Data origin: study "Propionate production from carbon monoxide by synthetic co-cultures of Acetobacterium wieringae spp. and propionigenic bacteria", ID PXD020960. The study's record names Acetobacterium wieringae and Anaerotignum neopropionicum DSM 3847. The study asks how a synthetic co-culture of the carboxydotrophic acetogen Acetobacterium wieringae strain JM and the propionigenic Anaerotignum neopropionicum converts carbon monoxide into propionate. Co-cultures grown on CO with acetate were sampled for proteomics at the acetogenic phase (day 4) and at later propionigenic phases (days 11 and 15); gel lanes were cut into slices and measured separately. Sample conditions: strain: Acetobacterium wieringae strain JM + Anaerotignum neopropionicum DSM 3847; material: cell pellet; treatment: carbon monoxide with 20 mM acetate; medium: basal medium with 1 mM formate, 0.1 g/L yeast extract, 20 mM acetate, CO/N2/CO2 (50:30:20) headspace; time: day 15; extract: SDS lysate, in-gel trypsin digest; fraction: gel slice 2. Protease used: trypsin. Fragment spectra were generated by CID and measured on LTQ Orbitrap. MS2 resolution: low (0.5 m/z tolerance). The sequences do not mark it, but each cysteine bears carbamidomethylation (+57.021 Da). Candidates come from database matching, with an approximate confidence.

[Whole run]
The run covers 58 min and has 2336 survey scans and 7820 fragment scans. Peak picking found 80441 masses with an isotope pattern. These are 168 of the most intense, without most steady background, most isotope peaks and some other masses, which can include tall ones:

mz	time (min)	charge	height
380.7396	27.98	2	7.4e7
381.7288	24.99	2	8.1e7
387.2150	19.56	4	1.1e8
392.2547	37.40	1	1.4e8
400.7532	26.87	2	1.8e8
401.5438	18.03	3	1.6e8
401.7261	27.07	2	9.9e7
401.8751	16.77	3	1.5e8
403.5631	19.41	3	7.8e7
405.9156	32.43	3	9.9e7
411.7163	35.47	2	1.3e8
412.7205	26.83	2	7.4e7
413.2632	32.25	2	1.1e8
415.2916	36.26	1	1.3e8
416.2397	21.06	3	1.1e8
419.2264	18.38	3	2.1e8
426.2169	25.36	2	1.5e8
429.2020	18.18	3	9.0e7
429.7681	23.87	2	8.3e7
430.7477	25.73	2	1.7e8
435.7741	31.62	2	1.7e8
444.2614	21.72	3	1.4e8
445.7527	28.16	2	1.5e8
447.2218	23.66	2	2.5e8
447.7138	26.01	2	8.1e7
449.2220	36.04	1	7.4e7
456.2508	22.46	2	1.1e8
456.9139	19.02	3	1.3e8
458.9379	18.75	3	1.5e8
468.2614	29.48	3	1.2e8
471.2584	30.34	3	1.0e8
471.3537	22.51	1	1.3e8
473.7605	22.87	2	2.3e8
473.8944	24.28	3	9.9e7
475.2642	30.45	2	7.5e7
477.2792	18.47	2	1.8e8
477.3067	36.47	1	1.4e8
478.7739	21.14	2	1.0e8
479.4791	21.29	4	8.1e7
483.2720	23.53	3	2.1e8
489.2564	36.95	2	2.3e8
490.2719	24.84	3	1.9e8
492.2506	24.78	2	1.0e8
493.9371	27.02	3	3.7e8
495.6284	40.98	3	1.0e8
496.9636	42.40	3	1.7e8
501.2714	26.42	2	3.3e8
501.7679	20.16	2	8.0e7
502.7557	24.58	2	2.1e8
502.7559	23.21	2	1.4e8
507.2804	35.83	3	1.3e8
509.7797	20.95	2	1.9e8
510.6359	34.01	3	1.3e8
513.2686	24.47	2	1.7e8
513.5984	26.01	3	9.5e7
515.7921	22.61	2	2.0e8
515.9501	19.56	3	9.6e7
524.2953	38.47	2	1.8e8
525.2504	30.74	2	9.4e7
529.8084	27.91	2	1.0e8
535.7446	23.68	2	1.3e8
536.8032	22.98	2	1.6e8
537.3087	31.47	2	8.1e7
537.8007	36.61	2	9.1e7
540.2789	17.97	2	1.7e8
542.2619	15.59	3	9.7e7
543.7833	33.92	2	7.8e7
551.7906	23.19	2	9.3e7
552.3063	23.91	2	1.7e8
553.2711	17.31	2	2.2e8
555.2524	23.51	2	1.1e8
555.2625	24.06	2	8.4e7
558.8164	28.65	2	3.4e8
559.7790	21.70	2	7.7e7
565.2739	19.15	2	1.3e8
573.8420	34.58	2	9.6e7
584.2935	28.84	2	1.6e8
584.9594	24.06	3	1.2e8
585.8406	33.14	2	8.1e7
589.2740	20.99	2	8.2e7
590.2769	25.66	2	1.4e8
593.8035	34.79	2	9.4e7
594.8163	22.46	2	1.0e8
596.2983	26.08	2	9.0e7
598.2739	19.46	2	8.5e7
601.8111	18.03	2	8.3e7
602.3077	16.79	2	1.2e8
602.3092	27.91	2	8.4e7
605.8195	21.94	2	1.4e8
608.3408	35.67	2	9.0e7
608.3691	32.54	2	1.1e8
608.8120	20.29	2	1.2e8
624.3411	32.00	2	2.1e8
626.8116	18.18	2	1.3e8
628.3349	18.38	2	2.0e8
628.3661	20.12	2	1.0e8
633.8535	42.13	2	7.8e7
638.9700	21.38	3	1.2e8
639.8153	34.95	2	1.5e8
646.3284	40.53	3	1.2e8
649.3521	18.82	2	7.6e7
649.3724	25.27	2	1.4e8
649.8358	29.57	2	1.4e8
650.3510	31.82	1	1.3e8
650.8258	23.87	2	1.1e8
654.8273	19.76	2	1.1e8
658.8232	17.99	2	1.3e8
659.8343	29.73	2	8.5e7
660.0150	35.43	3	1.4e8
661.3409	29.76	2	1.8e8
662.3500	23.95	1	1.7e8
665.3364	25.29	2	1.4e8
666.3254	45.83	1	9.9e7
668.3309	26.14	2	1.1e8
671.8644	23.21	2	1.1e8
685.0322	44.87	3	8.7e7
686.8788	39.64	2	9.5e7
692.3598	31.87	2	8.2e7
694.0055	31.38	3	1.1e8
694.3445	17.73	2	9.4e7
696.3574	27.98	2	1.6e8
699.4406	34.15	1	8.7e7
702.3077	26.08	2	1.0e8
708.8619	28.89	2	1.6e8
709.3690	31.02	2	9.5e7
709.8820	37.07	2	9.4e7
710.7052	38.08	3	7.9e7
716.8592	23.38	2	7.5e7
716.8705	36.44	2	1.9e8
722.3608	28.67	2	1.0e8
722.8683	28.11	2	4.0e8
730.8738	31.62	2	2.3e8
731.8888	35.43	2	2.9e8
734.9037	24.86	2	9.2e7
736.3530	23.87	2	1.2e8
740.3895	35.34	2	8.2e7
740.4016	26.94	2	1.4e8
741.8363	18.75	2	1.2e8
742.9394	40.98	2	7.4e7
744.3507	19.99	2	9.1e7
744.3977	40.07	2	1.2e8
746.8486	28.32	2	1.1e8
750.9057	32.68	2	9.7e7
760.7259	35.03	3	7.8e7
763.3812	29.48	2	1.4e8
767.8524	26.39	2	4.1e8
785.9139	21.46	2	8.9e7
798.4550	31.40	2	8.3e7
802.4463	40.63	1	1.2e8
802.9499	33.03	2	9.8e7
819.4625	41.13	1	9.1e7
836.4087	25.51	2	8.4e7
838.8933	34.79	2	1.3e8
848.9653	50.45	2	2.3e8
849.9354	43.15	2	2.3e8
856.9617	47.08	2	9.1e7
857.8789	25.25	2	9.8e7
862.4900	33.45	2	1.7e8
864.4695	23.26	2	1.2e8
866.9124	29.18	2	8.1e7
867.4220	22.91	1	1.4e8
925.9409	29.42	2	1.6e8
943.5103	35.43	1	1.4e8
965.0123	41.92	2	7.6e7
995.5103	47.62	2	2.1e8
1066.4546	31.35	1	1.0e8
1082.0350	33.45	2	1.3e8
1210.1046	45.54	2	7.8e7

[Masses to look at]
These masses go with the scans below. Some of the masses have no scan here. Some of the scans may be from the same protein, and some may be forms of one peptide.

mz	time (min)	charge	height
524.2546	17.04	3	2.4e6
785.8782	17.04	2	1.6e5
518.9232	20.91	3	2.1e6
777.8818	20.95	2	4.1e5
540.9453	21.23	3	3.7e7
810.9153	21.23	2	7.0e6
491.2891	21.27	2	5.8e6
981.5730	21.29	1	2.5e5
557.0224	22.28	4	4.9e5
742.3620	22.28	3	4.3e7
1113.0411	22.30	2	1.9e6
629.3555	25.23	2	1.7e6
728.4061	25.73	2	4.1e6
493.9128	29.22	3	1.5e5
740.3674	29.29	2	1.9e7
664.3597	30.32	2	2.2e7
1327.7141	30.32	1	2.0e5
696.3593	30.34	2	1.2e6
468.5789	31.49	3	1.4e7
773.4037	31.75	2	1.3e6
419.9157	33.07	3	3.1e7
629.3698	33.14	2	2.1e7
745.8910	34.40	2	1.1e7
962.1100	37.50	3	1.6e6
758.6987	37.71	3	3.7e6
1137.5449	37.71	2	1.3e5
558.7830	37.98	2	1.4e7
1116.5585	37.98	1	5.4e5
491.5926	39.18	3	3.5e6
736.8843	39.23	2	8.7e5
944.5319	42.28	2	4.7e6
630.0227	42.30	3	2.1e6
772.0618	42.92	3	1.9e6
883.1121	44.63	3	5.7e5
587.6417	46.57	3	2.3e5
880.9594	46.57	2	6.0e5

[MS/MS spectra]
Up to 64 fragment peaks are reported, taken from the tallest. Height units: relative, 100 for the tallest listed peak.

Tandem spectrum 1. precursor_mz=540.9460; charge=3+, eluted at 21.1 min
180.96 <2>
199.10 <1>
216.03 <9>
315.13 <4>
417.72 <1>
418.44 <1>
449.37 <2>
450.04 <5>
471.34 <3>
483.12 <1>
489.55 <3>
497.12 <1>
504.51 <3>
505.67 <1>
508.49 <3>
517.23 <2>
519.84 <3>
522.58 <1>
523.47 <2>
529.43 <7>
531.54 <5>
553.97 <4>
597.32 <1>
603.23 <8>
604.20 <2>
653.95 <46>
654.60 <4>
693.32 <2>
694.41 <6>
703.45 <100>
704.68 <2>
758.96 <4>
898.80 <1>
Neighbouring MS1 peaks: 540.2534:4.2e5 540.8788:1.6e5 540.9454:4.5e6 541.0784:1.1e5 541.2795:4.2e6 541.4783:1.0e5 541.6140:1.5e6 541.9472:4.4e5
Matches: {"SQVTVEYIDDKPAR": 0.90}
Protein: S-adenosylmethionine synthase (metK, A0A136WBY3, Anaerotignum neopropionicum)
Matched peaks: 471.34 = y4, 489.55 = y8^2, 553.97 = y9^2, 603.23 = y10^2, 653.95 = y11^2, 703.45 = y12^2, 216.03 = b2, 315.13 = b3, 694.41 = y12-H2O^2

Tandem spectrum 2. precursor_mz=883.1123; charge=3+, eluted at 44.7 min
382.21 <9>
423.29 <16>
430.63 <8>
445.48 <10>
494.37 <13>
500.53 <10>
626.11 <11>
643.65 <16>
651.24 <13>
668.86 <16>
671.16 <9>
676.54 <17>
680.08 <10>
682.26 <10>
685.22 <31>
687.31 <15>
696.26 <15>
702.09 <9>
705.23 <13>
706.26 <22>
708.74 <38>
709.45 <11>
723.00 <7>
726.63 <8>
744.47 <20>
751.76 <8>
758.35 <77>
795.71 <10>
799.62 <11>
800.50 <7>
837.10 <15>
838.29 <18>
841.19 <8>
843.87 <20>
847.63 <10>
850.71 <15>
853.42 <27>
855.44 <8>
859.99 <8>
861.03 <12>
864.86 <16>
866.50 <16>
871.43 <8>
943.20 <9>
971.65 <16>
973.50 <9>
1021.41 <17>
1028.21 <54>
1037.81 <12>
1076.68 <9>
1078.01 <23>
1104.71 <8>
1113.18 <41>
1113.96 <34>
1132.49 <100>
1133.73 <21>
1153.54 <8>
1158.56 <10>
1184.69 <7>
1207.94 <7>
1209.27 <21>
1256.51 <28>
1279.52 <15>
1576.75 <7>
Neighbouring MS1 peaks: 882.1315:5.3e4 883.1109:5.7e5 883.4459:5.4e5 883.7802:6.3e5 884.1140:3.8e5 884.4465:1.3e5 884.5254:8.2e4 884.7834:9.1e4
Matches: {"LGM[Oxidation]HFVAVAPESLFPEEALVAEM[Oxidation]K": 0.90}
Protein: Ornithine carbamoyltransferase (argF, A0A5D0WK32, Acetobacterium wieringae)
Matched peaks: 423.29 = y3, 494.37 = y4, 706.26 = y6, 1132.49 = y10, 1279.52 = y11, 685.22 = b13^2, 758.35 = b14^2, 971.65 = b18^2, 1028.21 = b19^2, 1078.01 = b20^2, 1113.18 = b21^2, 1021.41 = b10-H2O, 853.42 = y15^2 or b8-H2O, 871.43 = b8 or b16^2

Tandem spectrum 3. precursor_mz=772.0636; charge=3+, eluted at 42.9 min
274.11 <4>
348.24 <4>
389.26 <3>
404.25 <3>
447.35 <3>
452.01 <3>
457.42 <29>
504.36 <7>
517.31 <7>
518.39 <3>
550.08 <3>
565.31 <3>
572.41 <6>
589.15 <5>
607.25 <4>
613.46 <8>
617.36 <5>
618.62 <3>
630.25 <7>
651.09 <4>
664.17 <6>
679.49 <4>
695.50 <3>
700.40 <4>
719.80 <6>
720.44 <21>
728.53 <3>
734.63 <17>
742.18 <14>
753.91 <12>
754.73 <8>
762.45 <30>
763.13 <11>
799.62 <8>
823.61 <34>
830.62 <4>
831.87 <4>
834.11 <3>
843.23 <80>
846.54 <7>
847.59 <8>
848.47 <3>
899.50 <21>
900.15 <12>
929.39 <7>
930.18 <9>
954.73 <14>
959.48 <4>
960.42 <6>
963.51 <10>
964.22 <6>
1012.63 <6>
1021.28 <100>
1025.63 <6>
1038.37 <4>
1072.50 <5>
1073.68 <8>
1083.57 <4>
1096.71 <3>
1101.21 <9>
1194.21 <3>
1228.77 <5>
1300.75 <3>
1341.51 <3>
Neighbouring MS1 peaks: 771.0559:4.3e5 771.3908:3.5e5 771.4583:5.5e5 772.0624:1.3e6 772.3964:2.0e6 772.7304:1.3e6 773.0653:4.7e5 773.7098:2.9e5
Matches: {"ICDQISDGVLDTLLAKDPNAR": 0.99}
Protein: S-adenosylmethionine synthase (metK, A0A136WBY3, Anaerotignum neopropionicum)
Matched peaks: 457.42 = y4, 572.41 = y5, 550.08 = y10^2, 607.25 = y11^2, 742.18 = y14^2, 799.62 = y15^2, 843.23 = y16^2, 899.50 = y17^2, 963.51 = y18^2, 1021.28 = y19^2, 1101.21 = y20^2, 734.63 = y20^3, 274.11 = b2, 389.26 = b3, 517.31 = b4, 630.25 = b5, 929.39 = b17^2, 954.73 = y18-H2O^2

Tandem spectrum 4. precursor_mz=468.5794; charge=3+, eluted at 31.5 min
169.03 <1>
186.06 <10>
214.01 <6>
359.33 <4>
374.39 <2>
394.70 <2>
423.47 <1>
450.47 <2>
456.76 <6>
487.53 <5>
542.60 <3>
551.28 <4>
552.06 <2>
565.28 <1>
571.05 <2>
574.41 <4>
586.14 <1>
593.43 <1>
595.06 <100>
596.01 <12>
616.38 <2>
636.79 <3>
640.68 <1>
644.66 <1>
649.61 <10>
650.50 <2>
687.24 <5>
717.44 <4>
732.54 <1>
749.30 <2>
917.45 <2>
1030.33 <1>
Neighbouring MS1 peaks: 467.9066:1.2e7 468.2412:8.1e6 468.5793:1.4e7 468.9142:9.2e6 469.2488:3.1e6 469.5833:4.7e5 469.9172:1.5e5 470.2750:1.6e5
Matches: {"ISDEEITEIVQK": 0.90}
Protein: S-adenosylmethionine synthase (metK, A0A136WBY3, Anaerotignum neopropionicum)
Matched peaks: 374.39 = y3, 487.53 = y4, 616.38 = y5, 717.44 = y6, 359.33 = y6^2, 574.41 = b5, 687.24 = b6, 917.45 = b8, 636.79 = y11-H2O^2, 450.47 = b8-H2O^2

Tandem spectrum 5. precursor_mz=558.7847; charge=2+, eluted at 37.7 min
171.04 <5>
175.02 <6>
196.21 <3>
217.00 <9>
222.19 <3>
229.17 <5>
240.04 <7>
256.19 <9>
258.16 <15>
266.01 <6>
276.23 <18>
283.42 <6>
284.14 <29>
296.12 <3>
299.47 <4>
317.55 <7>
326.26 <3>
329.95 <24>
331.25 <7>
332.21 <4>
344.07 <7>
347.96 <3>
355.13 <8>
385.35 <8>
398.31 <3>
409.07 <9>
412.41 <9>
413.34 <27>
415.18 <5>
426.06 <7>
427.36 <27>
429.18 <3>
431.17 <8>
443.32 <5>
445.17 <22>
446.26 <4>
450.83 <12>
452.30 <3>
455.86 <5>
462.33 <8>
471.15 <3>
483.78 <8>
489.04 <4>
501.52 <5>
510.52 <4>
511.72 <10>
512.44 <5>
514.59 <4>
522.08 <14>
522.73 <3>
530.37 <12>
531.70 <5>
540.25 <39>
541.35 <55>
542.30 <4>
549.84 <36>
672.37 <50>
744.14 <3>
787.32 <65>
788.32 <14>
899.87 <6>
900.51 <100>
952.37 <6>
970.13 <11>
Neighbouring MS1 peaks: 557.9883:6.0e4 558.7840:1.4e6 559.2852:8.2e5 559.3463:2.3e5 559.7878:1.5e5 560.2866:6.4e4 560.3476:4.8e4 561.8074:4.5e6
Matches: {"TDLDLPWEK": 0.99}
Protein: S-adenosylmethionine synthase (metK, A0A136WBY3, Anaerotignum neopropionicum)
Matched peaks: 276.23 = y2, 462.33 = y3, 672.37 = y5, 787.32 = y6, 900.51 = y7, 450.83 = y7^2, 217.00 = b2, 329.95 = b3, 445.17 = b4, 258.16 = y2-H2O, 540.25 = b5-H2O, 952.37 = b8-H2O, 549.84 = prec-H2O^2, 446.26 = b4 isotope, 788.32 = y6 isotope

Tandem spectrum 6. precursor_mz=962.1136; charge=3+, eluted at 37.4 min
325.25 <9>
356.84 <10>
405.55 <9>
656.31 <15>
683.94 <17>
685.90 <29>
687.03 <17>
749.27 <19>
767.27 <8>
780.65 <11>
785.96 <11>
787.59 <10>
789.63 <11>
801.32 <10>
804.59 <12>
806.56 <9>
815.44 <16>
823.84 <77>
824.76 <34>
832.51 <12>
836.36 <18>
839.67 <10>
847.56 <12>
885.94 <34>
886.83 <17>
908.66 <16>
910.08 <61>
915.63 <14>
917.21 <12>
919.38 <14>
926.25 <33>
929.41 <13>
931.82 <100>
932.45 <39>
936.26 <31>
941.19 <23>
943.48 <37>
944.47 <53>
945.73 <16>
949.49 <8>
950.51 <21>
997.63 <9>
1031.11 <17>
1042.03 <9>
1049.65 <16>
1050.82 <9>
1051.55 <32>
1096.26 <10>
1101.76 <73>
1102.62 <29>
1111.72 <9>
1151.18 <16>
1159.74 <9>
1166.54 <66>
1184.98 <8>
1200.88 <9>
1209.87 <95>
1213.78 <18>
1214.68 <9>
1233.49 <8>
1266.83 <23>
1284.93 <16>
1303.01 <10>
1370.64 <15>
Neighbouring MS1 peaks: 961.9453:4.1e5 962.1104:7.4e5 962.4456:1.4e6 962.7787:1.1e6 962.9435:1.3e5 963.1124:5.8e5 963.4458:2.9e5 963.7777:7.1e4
Matches: {"FGFDSETCAVVTSIHGQSPDIAM[Oxidation]GVDK": 0.99}
Protein: S-adenosylmethionine synthase (metK, A0A136WBY3, Anaerotignum neopropionicum)
Matched peaks: 1233.49 = y12, 1370.64 = y13, 685.90 = y13^2, 785.96 = y15^2, 836.36 = y16^2, 885.94 = y17^2, 1101.76 = y21^2, 1166.54 = y22^2, 1209.87 = y23^2, 944.47 = b8, 1213.78 = b11, 919.38 = b17^2, 847.56 = y8-NH3, 767.27 = b7-NH3, 910.08 = b17-H2O^2, 749.27 = y7 or b14-H2O^2, 1214.68 = b11 isotope

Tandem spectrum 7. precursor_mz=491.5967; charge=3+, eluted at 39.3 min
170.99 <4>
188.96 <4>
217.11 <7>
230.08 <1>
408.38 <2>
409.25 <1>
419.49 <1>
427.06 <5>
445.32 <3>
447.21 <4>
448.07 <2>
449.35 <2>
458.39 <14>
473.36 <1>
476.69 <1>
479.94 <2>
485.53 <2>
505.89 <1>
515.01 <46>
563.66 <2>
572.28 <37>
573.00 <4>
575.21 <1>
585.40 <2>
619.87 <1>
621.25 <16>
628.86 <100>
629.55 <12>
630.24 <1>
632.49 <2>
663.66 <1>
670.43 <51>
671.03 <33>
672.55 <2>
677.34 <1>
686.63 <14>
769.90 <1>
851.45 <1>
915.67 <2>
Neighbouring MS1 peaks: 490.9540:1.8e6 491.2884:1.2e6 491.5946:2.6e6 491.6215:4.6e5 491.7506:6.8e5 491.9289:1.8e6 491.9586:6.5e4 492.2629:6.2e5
Against scan 5, this peptide measures about 356.21 Da heavier. The peaks in common include that scan's b2 and b4. Moved by the same mass, divided by the ion's charge: that scan's y7^2 to 628.86 (y10^2 here).
Matches: {"TDLDLPWEKLDK": 0.99}
Protein: S-adenosylmethionine synthase (metK, A0A136WBY3, Anaerotignum neopropionicum)
Matched peaks: 915.67 = y7, 515.01 = y8^2, 572.28 = y9^2, 628.86 = y10^2, 686.63 = y11^2, 217.11 = b2, 445.32 = b4, 449.35 = y7-H2O^2, 458.39 = y7^2 or y11^3

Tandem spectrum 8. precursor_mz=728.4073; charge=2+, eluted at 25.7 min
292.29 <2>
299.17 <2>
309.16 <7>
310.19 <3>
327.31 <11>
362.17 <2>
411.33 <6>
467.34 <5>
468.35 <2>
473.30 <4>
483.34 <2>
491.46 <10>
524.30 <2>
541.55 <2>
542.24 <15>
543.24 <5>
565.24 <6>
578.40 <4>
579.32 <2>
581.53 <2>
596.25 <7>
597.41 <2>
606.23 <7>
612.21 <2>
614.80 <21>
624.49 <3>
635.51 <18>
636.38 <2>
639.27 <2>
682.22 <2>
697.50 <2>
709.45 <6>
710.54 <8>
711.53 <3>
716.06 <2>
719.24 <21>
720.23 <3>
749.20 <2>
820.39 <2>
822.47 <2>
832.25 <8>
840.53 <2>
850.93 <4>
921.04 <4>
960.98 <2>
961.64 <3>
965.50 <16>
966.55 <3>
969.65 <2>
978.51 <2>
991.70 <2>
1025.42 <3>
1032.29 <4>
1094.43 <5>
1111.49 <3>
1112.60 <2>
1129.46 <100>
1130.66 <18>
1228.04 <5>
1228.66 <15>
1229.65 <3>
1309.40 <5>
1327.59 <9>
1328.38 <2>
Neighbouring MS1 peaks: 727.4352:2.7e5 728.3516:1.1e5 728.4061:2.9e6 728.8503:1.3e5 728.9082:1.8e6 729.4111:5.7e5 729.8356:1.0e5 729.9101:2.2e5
Matches: {"KVVPAELLDENTK": 0.99}
Protein: S-adenosylmethionine synthase (metK, A0A136WBY3, Anaerotignum neopropionicum)
Matched peaks: 362.17 = y3, 832.25 = y7, 1032.29 = y9, 1129.46 = y10, 565.24 = y10^2, 1228.66 = y11, 614.80 = y11^2, 1327.59 = y12, 327.31 = b3, 965.50 = b9, 1094.43 = b10, 1111.49 = y10-H2O, 309.16 = b3-H2O, 299.17 = a3, 467.34 = a5, 709.45 = a7, 822.47 = a8, 966.55 = b9 isotope, 1112.60 = y10-H2O isotope, 1130.66 = y10 isotope, 1229.65 = y11 isotope

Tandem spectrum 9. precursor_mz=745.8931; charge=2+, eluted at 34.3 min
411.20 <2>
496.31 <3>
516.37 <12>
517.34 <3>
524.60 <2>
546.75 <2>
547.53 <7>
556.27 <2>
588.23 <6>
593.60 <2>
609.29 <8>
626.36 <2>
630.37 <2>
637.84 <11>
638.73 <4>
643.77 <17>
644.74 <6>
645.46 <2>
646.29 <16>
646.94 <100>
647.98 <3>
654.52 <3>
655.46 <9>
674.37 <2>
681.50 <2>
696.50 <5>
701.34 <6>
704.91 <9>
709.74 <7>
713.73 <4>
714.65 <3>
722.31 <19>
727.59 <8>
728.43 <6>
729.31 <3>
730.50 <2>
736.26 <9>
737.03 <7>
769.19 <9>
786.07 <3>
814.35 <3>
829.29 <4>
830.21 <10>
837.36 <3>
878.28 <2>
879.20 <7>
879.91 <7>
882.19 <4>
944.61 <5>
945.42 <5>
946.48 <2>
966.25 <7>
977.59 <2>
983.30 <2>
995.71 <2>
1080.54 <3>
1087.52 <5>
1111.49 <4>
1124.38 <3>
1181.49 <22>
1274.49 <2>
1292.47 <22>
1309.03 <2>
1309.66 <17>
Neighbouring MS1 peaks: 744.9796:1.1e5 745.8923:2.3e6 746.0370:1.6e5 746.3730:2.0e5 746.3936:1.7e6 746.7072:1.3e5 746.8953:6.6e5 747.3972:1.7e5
Matches: {"VVPAELLDENTKY": 0.99}
Protein: S-adenosylmethionine synthase (metK, A0A136WBY3, Anaerotignum neopropionicum)
Matched peaks: 411.20 = y3, 769.19 = y6, 1124.38 = y9, 1292.47 = y11, 646.94 = y11^2, 609.29 = b6, 722.31 = b7, 837.36 = b8, 966.25 = b9, 1080.54 = b10, 1181.49 = b11, 1309.66 = b12, 655.46 = b12^2, 1274.49 = y11-H2O, 637.84 = y11-H2O^2

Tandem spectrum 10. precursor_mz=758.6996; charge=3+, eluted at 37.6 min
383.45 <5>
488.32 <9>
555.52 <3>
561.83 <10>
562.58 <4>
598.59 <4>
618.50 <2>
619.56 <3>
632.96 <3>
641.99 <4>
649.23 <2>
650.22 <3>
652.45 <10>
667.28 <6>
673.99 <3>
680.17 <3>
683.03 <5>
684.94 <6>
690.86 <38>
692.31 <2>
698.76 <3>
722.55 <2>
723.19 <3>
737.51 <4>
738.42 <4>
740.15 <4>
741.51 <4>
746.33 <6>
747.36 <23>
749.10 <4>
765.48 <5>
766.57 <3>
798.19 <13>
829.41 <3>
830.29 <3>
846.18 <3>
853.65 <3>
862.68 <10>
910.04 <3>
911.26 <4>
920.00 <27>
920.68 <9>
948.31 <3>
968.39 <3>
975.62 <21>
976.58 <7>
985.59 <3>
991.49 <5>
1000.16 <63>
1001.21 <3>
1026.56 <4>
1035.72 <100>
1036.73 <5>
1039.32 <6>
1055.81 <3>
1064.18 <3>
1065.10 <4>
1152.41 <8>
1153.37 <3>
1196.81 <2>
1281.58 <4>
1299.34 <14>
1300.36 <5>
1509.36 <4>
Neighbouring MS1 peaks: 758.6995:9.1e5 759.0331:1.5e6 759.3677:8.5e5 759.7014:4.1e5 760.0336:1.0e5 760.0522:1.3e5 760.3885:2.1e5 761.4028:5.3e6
Matches: {"GFACDETEELM[Oxidation]PLPISLAHK": 0.99}
Protein: S-adenosylmethionine synthase (metK, A0A136WBY3, Anaerotignum neopropionicum)
Matched peaks: 765.48 = y7, 975.62 = y9, 488.32 = y9^2, 561.83 = y10^2, 618.50 = y11^2, 683.03 = y12^2, 747.36 = y13^2, 798.19 = y14^2, 862.68 = y15^2, 920.00 = y16^2, 1000.16 = y17^2, 1035.72 = y18^2, 690.86 = y18^3, 680.17 = b6, 1039.32 = b9, 1152.41 = b10, 1299.34 = b11, 698.76 = b12^2, 976.58 = y9 isotope, 1153.37 = b10 isotope, 1300.36 = b11 isotope

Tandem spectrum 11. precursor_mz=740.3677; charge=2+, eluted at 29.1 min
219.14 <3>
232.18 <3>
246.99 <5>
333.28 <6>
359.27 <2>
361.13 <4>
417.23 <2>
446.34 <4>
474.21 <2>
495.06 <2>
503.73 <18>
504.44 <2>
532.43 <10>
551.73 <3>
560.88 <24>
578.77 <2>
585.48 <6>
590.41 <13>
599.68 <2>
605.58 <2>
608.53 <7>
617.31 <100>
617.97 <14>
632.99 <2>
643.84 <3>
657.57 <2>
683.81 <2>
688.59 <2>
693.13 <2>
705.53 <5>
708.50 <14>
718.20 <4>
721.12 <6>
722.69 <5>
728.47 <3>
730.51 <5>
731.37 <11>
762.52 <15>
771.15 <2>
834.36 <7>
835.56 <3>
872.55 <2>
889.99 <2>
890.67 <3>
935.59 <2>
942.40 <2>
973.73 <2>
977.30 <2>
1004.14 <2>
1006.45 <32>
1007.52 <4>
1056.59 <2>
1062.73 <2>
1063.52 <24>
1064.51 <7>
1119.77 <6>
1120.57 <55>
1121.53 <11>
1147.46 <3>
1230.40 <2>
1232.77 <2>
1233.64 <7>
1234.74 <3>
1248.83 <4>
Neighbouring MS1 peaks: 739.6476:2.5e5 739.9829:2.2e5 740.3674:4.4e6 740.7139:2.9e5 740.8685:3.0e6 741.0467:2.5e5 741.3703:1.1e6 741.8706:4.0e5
Matches: {"FVIGGPM[Oxidation]GDSGLTGR": 0.99}
Protein: S-adenosylmethionine synthase (metK, A0A136WBY3, Anaerotignum neopropionicum)
Matched peaks: 232.18 = y2, 333.28 = y3, 590.41 = y6, 705.53 = y7, 762.52 = y8, 1006.45 = y10, 503.73 = y10^2, 1063.52 = y11, 532.43 = y11^2, 1120.57 = y12, 560.88 = y12^2, 1233.64 = y13, 617.31 = y13^2, 474.21 = b5, 890.67 = b9, 1147.46 = b12, 1248.83 = b13, 219.14 = a2, 731.37 = prec-H2O^2, 1007.52 = y10 isotope, 1064.51 = y11 isotope, 1121.53 = y12 isotope, 1234.74 = y13 isotope

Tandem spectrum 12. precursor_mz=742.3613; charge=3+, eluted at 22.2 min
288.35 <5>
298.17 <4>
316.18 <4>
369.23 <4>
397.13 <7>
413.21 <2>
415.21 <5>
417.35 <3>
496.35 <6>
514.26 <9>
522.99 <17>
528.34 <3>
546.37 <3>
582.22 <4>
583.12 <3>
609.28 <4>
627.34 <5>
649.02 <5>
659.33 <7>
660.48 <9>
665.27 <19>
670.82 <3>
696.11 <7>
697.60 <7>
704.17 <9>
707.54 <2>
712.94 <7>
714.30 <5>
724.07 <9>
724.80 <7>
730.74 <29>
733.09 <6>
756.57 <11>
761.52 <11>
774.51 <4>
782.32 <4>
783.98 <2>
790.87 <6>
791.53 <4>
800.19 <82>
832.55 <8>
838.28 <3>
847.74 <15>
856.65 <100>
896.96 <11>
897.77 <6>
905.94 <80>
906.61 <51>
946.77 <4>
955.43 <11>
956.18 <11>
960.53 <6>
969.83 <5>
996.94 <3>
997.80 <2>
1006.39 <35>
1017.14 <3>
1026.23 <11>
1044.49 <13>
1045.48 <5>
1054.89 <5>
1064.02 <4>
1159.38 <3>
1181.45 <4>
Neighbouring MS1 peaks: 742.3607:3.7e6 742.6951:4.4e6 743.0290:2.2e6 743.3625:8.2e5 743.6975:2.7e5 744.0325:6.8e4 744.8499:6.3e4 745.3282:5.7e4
Matches: {"VDTVVISSQHDPDATNEEIR": 0.99}
Protein: S-adenosylmethionine synthase (metK, A0A136WBY3, Anaerotignum neopropionicum)
Matched peaks: 417.35 = y3, 546.37 = y4, 660.48 = y5, 761.52 = y6, 832.55 = y7, 1044.49 = y9, 522.99 = y9^2, 649.02 = y11^2, 712.94 = y12^2, 756.57 = y13^2, 800.19 = y14^2, 856.65 = y15^2, 905.94 = y16^2, 955.43 = y17^2, 1006.39 = y18^2, 316.18 = b3, 514.26 = b5, 733.09 = b14^2, 1026.23 = b19^2, 847.74 = y15-H2O^2, 496.35 = b5-H2O, 724.07 = b14-H2O^2, 1045.48 = y9 isotope

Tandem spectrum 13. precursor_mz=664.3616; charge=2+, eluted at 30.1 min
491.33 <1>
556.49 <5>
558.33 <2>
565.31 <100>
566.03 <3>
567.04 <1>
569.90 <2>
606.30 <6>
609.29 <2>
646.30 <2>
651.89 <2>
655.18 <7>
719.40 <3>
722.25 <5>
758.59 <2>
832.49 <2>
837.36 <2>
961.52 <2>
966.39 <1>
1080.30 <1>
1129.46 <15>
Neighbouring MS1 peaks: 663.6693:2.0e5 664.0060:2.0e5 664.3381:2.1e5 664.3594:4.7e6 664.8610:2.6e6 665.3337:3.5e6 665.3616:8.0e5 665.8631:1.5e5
Against scan 8, this peptide measures about 128.09 Da lighter. The peaks in common include that scan's y10 and y10^2. Shifted by that mass: that scan's b9 to 837.36 (b8 here).
Matches: {"VVPAELLDENTK": 0.99}
Protein: S-adenosylmethionine synthase (metK, A0A136WBY3, Anaerotignum neopropionicum)
Matched peaks: 606.30 = y5, 719.40 = y6, 1129.46 = y10, 565.31 = y10^2, 609.29 = b6, 722.25 = b7, 837.36 = b8, 556.49 = y10-H2O^2, 655.18 = prec-H2O^2

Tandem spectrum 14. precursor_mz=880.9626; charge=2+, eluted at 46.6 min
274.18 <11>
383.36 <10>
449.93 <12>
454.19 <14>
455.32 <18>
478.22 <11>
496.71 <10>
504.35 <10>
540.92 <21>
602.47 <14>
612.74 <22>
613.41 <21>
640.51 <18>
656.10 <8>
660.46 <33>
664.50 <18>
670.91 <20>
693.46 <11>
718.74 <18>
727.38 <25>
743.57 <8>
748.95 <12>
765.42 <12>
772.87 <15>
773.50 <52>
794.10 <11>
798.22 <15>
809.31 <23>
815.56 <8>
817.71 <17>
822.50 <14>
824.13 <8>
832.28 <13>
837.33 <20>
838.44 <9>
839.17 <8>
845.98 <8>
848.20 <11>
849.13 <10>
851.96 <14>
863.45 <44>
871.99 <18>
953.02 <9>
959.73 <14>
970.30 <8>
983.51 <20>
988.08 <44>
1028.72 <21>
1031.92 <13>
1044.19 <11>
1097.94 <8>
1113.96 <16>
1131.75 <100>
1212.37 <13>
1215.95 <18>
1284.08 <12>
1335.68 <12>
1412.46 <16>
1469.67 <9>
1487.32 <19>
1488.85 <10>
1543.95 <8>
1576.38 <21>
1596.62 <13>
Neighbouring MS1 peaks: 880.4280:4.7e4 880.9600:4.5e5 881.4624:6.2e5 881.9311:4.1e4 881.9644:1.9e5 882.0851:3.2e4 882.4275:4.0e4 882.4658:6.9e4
Matches: {"ICDQISDGVLDTLLAK": 0.99}
Protein: S-adenosylmethionine synthase (metK, A0A136WBY3, Anaerotignum neopropionicum)
Matched peaks: 660.46 = y6, 773.50 = y7, 1131.75 = y11, 274.18 = b2, 832.28 = b7, 1543.95 = b14, 613.41 = b5-NH3, 970.30 = b9-H2O, 871.99 = prec-H2O^2

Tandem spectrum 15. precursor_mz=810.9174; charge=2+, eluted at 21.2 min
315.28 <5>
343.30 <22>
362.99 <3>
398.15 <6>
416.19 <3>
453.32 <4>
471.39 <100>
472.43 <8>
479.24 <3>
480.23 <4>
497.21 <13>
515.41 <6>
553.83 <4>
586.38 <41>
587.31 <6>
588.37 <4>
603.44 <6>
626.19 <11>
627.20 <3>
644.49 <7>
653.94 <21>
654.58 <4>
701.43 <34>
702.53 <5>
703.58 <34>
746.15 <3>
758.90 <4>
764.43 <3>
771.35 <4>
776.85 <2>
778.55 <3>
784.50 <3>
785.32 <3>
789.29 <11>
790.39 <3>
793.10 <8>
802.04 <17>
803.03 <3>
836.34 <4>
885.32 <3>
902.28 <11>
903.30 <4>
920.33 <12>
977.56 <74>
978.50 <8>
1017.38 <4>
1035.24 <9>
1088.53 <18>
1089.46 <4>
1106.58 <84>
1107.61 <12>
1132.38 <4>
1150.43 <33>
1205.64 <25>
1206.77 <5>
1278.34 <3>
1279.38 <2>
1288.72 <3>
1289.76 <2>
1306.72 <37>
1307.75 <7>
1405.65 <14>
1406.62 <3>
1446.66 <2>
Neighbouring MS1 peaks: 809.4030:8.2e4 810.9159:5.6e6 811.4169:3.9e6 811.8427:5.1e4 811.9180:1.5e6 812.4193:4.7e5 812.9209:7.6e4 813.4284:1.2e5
Same neutral mass as scan 1, at another charge and at about the same time. The peaks in common include scan 1's b3, y4, y9^2, y10^2, y11^2 and y12^2.
Matches: {"SQVTVEYIDDKPAR": 0.99}
Protein: S-adenosylmethionine synthase (metK, A0A136WBY3, Anaerotignum neopropionicum)
Matched peaks: 343.30 = y3, 471.39 = y4, 586.38 = y5, 701.43 = y6, 977.56 = y8, 1106.58 = y9, 553.83 = y9^2, 1205.64 = y10, 603.44 = y10^2, 1306.72 = y11, 653.94 = y11^2, 1405.65 = y12, 703.58 = y12^2, 315.28 = b3, 416.19 = b4, 515.41 = b5, 644.49 = b6, 920.33 = b8, 1150.43 = b10, 1446.66 = b13, 453.32 = y4-H2O, 1088.53 = y9-H2O, 1288.72 = y11-H2O, 398.15 = b4-H2O, 497.21 = b5-H2O, 789.29 = b7-H2O, 802.04 = prec-H2O^2, 472.43 = y4 isotope, 587.31 = y5 isotope, 702.53 = y6 isotope, 978.50 = y8 isotope, 1107.61 = y9 isotope, 1206.77 = y10 isotope, 1307.75 = y11 isotope, 1406.62 = y12 isotope

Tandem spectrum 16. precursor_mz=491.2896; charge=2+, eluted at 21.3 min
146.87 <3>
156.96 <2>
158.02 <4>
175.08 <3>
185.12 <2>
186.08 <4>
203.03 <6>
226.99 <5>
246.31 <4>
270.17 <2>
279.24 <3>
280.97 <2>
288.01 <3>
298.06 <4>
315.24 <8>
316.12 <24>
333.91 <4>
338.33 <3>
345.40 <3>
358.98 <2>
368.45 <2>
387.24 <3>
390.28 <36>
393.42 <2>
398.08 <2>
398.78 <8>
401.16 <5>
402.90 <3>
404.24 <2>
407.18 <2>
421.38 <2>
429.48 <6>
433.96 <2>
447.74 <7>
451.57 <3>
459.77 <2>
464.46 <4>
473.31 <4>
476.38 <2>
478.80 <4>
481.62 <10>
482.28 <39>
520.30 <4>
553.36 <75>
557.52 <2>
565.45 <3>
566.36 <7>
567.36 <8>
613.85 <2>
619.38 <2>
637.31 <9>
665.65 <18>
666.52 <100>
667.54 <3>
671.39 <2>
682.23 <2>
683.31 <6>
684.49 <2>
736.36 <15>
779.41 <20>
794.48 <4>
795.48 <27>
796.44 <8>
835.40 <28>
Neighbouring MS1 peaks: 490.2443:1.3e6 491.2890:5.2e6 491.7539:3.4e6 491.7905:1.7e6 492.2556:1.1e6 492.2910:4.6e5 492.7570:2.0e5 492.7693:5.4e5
Matches: {"SDIIAHVVK": 0.99}
Protein: S-adenosylmethionine synthase (metK, A0A136WBY3, Anaerotignum neopropionicum)
Matched peaks: 553.36 = y5, 666.52 = y6, 779.41 = y7, 390.28 = y7^2, 447.74 = y8^2, 203.03 = b2, 316.12 = b3, 637.31 = b6, 736.36 = b7, 835.40 = b8, 298.06 = b3-H2O, 619.38 = b6-H2O, 175.08 = a2, 667.54 = y6 isotope

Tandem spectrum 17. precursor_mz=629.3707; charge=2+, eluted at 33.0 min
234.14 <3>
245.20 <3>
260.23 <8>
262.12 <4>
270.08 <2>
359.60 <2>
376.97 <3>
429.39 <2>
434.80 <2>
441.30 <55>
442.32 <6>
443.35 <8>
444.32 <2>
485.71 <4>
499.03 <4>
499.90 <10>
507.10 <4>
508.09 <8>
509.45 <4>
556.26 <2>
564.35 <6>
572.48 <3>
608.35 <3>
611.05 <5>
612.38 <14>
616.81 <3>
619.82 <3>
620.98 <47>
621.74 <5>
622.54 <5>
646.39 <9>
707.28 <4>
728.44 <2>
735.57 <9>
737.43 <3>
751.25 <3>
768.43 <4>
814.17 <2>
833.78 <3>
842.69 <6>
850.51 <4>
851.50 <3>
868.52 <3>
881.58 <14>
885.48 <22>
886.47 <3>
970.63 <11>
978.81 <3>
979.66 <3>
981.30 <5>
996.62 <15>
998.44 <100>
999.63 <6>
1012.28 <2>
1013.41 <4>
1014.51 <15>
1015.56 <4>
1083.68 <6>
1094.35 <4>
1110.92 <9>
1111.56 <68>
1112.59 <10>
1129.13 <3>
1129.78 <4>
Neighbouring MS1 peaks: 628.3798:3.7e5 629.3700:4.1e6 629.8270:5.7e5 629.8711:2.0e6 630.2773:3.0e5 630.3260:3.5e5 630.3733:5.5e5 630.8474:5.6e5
Matches: {"NFDLRPAAIIK": 0.99}
Protein: S-adenosylmethionine synthase (metK, A0A136WBY3, Anaerotignum neopropionicum)
Matched peaks: 260.23 = y2, 444.32 = y4, 612.38 = y6, 768.43 = y7, 881.58 = y8, 441.30 = y8^2, 996.62 = y9, 262.12 = b2, 646.39 = b5, 885.48 = b8, 998.44 = b9, 499.90 = b9^2, 1111.56 = b10, 979.66 = y9-NH3, 245.20 = b2-NH3, 868.52 = b8-NH3, 234.14 = a2, 970.63 = a9, 886.47 = b8 isotope, 999.63 = b9 isotope, 1112.59 = b10 isotope

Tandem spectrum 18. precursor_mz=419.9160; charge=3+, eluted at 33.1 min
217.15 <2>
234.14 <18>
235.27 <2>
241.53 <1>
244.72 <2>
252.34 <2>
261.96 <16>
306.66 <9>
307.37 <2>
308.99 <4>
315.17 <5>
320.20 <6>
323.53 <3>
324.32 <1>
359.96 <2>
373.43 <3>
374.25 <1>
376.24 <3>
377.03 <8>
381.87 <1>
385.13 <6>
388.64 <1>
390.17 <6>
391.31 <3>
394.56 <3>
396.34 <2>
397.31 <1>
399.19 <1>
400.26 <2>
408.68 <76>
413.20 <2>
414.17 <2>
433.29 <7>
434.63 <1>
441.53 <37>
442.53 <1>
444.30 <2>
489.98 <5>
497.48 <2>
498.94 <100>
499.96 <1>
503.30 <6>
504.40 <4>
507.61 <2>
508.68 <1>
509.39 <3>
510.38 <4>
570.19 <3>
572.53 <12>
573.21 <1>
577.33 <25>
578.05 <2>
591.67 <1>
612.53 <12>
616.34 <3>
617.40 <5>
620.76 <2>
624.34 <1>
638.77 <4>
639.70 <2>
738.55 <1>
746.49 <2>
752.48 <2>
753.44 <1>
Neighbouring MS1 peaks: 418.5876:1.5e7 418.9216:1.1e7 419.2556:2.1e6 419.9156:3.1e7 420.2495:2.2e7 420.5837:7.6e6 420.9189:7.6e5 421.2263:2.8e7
Same neutral mass as scan 17, at another charge and at about the same time. The peaks in common include that scan's b2, y6 and y8^2.
Matches: {"NFDLRPAAIIK": 0.99}
Protein: S-adenosylmethionine synthase (metK, A0A136WBY3, Anaerotignum neopropionicum)
Matched peaks: 612.53 = y6, 306.66 = y6^2, 441.53 = y8^2, 498.94 = y9^2, 572.53 = y10^2, 261.96 = b2, 377.03 = b3, 323.53 = b5^2, 234.14 = a2

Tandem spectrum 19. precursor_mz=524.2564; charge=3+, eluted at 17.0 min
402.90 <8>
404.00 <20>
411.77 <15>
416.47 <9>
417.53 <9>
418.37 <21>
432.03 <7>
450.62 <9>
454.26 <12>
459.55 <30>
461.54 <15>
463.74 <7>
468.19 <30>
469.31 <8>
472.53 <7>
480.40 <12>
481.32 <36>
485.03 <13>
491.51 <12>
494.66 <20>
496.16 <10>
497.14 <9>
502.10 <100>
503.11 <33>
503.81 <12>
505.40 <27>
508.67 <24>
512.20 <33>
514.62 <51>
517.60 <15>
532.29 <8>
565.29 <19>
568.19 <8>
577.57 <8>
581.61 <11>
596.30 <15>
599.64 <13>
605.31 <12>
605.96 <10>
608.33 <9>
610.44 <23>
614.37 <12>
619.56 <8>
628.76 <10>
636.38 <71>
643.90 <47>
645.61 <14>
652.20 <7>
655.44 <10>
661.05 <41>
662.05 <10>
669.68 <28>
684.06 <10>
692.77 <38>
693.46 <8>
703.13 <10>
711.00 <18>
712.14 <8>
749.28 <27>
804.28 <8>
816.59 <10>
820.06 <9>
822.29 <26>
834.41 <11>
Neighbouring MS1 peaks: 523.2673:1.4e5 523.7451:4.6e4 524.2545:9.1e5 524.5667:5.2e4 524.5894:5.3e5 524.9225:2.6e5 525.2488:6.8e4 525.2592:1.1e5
Matches: {"SIHGQSPDIAM[Oxidation]GVDK": 0.99}
Protein: S-adenosylmethionine synthase (metK, A0A136WBY3, Anaerotignum neopropionicum)
Matched peaks: 418.37 = y4, 565.29 = y5, 636.38 = y6, 481.32 = y9^2, 610.44 = b6, 822.29 = b8, 411.77 = b8^2, 503.81 = b10^2, 577.57 = b11^2, 605.96 = b12^2, 655.44 = b13^2, 804.28 = b8-H2O

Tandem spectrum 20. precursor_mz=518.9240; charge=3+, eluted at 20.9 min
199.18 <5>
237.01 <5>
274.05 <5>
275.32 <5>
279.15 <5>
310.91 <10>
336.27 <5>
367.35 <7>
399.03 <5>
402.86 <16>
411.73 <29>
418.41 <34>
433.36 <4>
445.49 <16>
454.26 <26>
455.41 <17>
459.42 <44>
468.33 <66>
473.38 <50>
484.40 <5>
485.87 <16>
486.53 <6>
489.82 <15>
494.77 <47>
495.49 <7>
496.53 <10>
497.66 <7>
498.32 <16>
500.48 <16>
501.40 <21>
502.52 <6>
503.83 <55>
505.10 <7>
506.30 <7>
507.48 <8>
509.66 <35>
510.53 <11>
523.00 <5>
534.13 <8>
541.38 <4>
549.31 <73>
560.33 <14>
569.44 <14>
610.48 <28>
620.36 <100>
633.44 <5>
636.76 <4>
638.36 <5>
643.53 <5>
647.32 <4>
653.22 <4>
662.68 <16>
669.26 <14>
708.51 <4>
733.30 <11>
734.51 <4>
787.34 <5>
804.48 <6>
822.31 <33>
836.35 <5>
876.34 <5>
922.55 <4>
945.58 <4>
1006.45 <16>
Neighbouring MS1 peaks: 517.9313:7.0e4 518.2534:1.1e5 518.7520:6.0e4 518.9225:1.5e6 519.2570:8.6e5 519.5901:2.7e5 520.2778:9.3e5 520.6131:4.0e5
Relative to scan 19, this peptide measures about 16.00 Da lighter. The peaks in common include scan 19's b6, b8, b8^2, b10^2 and y4. Shifted by that mass, divided by the ion's charge: scan 19's b11^2 to 569.44, b13^2 to 647.32, y5 to 549.31, y6 to 620.36, y9^2 to 473.38.
Matches: {"SIHGQSPDIAMGVDK": 0.99}
Protein: S-adenosylmethionine synthase (metK, A0A136WBY3, Anaerotignum neopropionicum)
Matched peaks: 418.41 = y4, 549.31 = y5, 275.32 = y5^2, 620.36 = y6, 310.91 = y6^2, 733.30 = y7, 945.58 = y9, 473.38 = y9^2, 610.48 = b6, 822.31 = b8, 411.73 = b8^2, 468.33 = b9^2, 1006.45 = b10, 503.83 = b10^2, 569.44 = b11^2, 647.32 = b13^2, 804.48 = b8-H2O, 402.86 = b8-H2O^2, 459.42 = b9-H2O^2, 494.77 = b10-H2O^2, 560.33 = b11-H2O^2

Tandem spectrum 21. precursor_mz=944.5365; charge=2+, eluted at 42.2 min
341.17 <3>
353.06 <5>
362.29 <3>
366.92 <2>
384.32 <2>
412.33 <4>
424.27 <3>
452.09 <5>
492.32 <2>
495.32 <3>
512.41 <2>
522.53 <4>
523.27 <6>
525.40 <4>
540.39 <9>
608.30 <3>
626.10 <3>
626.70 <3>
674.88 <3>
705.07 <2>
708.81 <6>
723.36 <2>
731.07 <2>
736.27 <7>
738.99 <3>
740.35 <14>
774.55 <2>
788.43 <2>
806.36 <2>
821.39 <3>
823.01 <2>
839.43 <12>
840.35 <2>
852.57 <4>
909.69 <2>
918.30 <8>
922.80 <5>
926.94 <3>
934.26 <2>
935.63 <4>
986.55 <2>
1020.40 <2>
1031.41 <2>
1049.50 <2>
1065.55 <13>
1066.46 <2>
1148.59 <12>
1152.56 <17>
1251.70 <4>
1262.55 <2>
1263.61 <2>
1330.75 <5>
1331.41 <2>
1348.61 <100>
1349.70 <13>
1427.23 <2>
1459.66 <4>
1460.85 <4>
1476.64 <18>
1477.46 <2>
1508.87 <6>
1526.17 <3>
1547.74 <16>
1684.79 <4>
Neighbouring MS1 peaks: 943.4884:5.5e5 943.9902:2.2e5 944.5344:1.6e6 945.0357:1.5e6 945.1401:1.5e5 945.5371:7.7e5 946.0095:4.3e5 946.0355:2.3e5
Matches: {"AIGVAQPVSILVNTYGTGK": 0.99}
Protein: S-adenosylmethionine synthase (metK, A0A136WBY3, Anaerotignum neopropionicum)
Matched peaks: 362.29 = y4, 525.40 = y5, 740.35 = y7, 839.43 = y8, 1065.55 = y10, 1152.56 = y11, 1251.70 = y12, 1348.61 = y13, 674.88 = y13^2, 1476.64 = y14, 738.99 = y14^2, 1547.74 = y15, 774.55 = y15^2, 852.57 = y17^2, 341.17 = b4, 412.33 = b5, 540.39 = b6, 736.27 = b8, 1049.50 = b11, 1148.59 = b12, 1262.55 = b13, 1684.79 = b17, 608.30 = y6-H2O, 821.39 = y8-H2O, 1330.75 = y13-H2O, 1459.66 = y14-NH3, 523.27 = b6-NH3, 806.36 = b9-NH3, 918.30 = b10-H2O, 1508.87 = b15-H2O, 384.32 = a5, 512.41 = a6, 840.35 = y8 isotope, 1066.46 = y10 isotope, 1263.61 = b13 isotope, 1349.70 = y13 isotope, 1460.85 = y14-NH3 isotope, 1477.46 = y14 isotope

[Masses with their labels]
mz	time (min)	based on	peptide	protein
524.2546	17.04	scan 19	SIHGQSPDIAM[Oxidation]GVDK	metK
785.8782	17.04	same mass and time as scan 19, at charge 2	SIHGQSPDIAM[Oxidation]GVDK	metK
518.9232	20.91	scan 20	SIHGQSPDIAMGVDK	metK
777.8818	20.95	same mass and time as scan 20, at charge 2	SIHGQSPDIAMGVDK	metK
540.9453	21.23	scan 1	SQVTVEYIDDKPAR	metK
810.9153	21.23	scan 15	SQVTVEYIDDKPAR	metK
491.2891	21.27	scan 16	SDIIAHVVK	metK
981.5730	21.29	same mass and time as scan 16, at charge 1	SDIIAHVVK	metK
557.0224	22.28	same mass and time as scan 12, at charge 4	VDTVVISSQHDPDATNEEIR	metK
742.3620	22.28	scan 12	VDTVVISSQHDPDATNEEIR	metK
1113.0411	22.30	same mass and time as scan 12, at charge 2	VDTVVISSQHDPDATNEEIR	metK
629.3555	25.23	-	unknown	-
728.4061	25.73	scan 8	KVVPAELLDENTK	metK
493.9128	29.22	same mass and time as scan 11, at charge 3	FVIGGPM[Oxidation]GDSGLTGR	metK
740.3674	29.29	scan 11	FVIGGPM[Oxidation]GDSGLTGR	metK
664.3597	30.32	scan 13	VVPAELLDENTK	metK
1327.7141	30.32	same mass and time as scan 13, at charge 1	VVPAELLDENTK	metK
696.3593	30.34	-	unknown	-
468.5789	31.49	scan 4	ISDEEITEIVQK	metK
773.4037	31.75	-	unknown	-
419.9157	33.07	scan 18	NFDLRPAAIIK	metK
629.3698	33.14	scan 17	NFDLRPAAIIK	metK
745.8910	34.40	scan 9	VVPAELLDENTKY	metK
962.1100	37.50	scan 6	FGFDSETCAVVTSIHGQSPDIAM[Oxidation]GVDK	metK
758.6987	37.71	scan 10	GFACDETEELM[Oxidation]PLPISLAHK	metK
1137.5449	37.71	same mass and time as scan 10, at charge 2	GFACDETEELM[Oxidation]PLPISLAHK	metK
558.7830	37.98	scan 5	TDLDLPWEK	metK
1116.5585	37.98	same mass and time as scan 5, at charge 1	TDLDLPWEK	metK
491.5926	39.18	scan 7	TDLDLPWEKLDK	metK
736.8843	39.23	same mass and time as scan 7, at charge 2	TDLDLPWEKLDK	metK
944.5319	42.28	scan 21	AIGVAQPVSILVNTYGTGK	metK
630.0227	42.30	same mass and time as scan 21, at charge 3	AIGVAQPVSILVNTYGTGK	metK
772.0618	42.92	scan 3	ICDQISDGVLDTLLAKDPNAR	metK
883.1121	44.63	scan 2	LGM[Oxidation]HFVAVAPESLFPEEALVAEM[Oxidation]K	argF
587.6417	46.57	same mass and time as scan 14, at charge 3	ICDQISDGVLDTLLAK	metK
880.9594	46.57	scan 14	ICDQISDGVLDTLLAK	metK

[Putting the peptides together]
- Scans 1, 3, 4, 5, 6, 7, 8, 9, 10, 11, 12, 13, 14, 15, 16, 17, 18, 19, 20 and 21: 17 peptides of S-adenosylmethionine synthase (metK, A0A136WBY3, Anaerotignum neopropionicum). These scans cover residues 19-39, 83-109, 134-153, 176-232, 240-254, 311-352 and 373-384 of its 392 residues.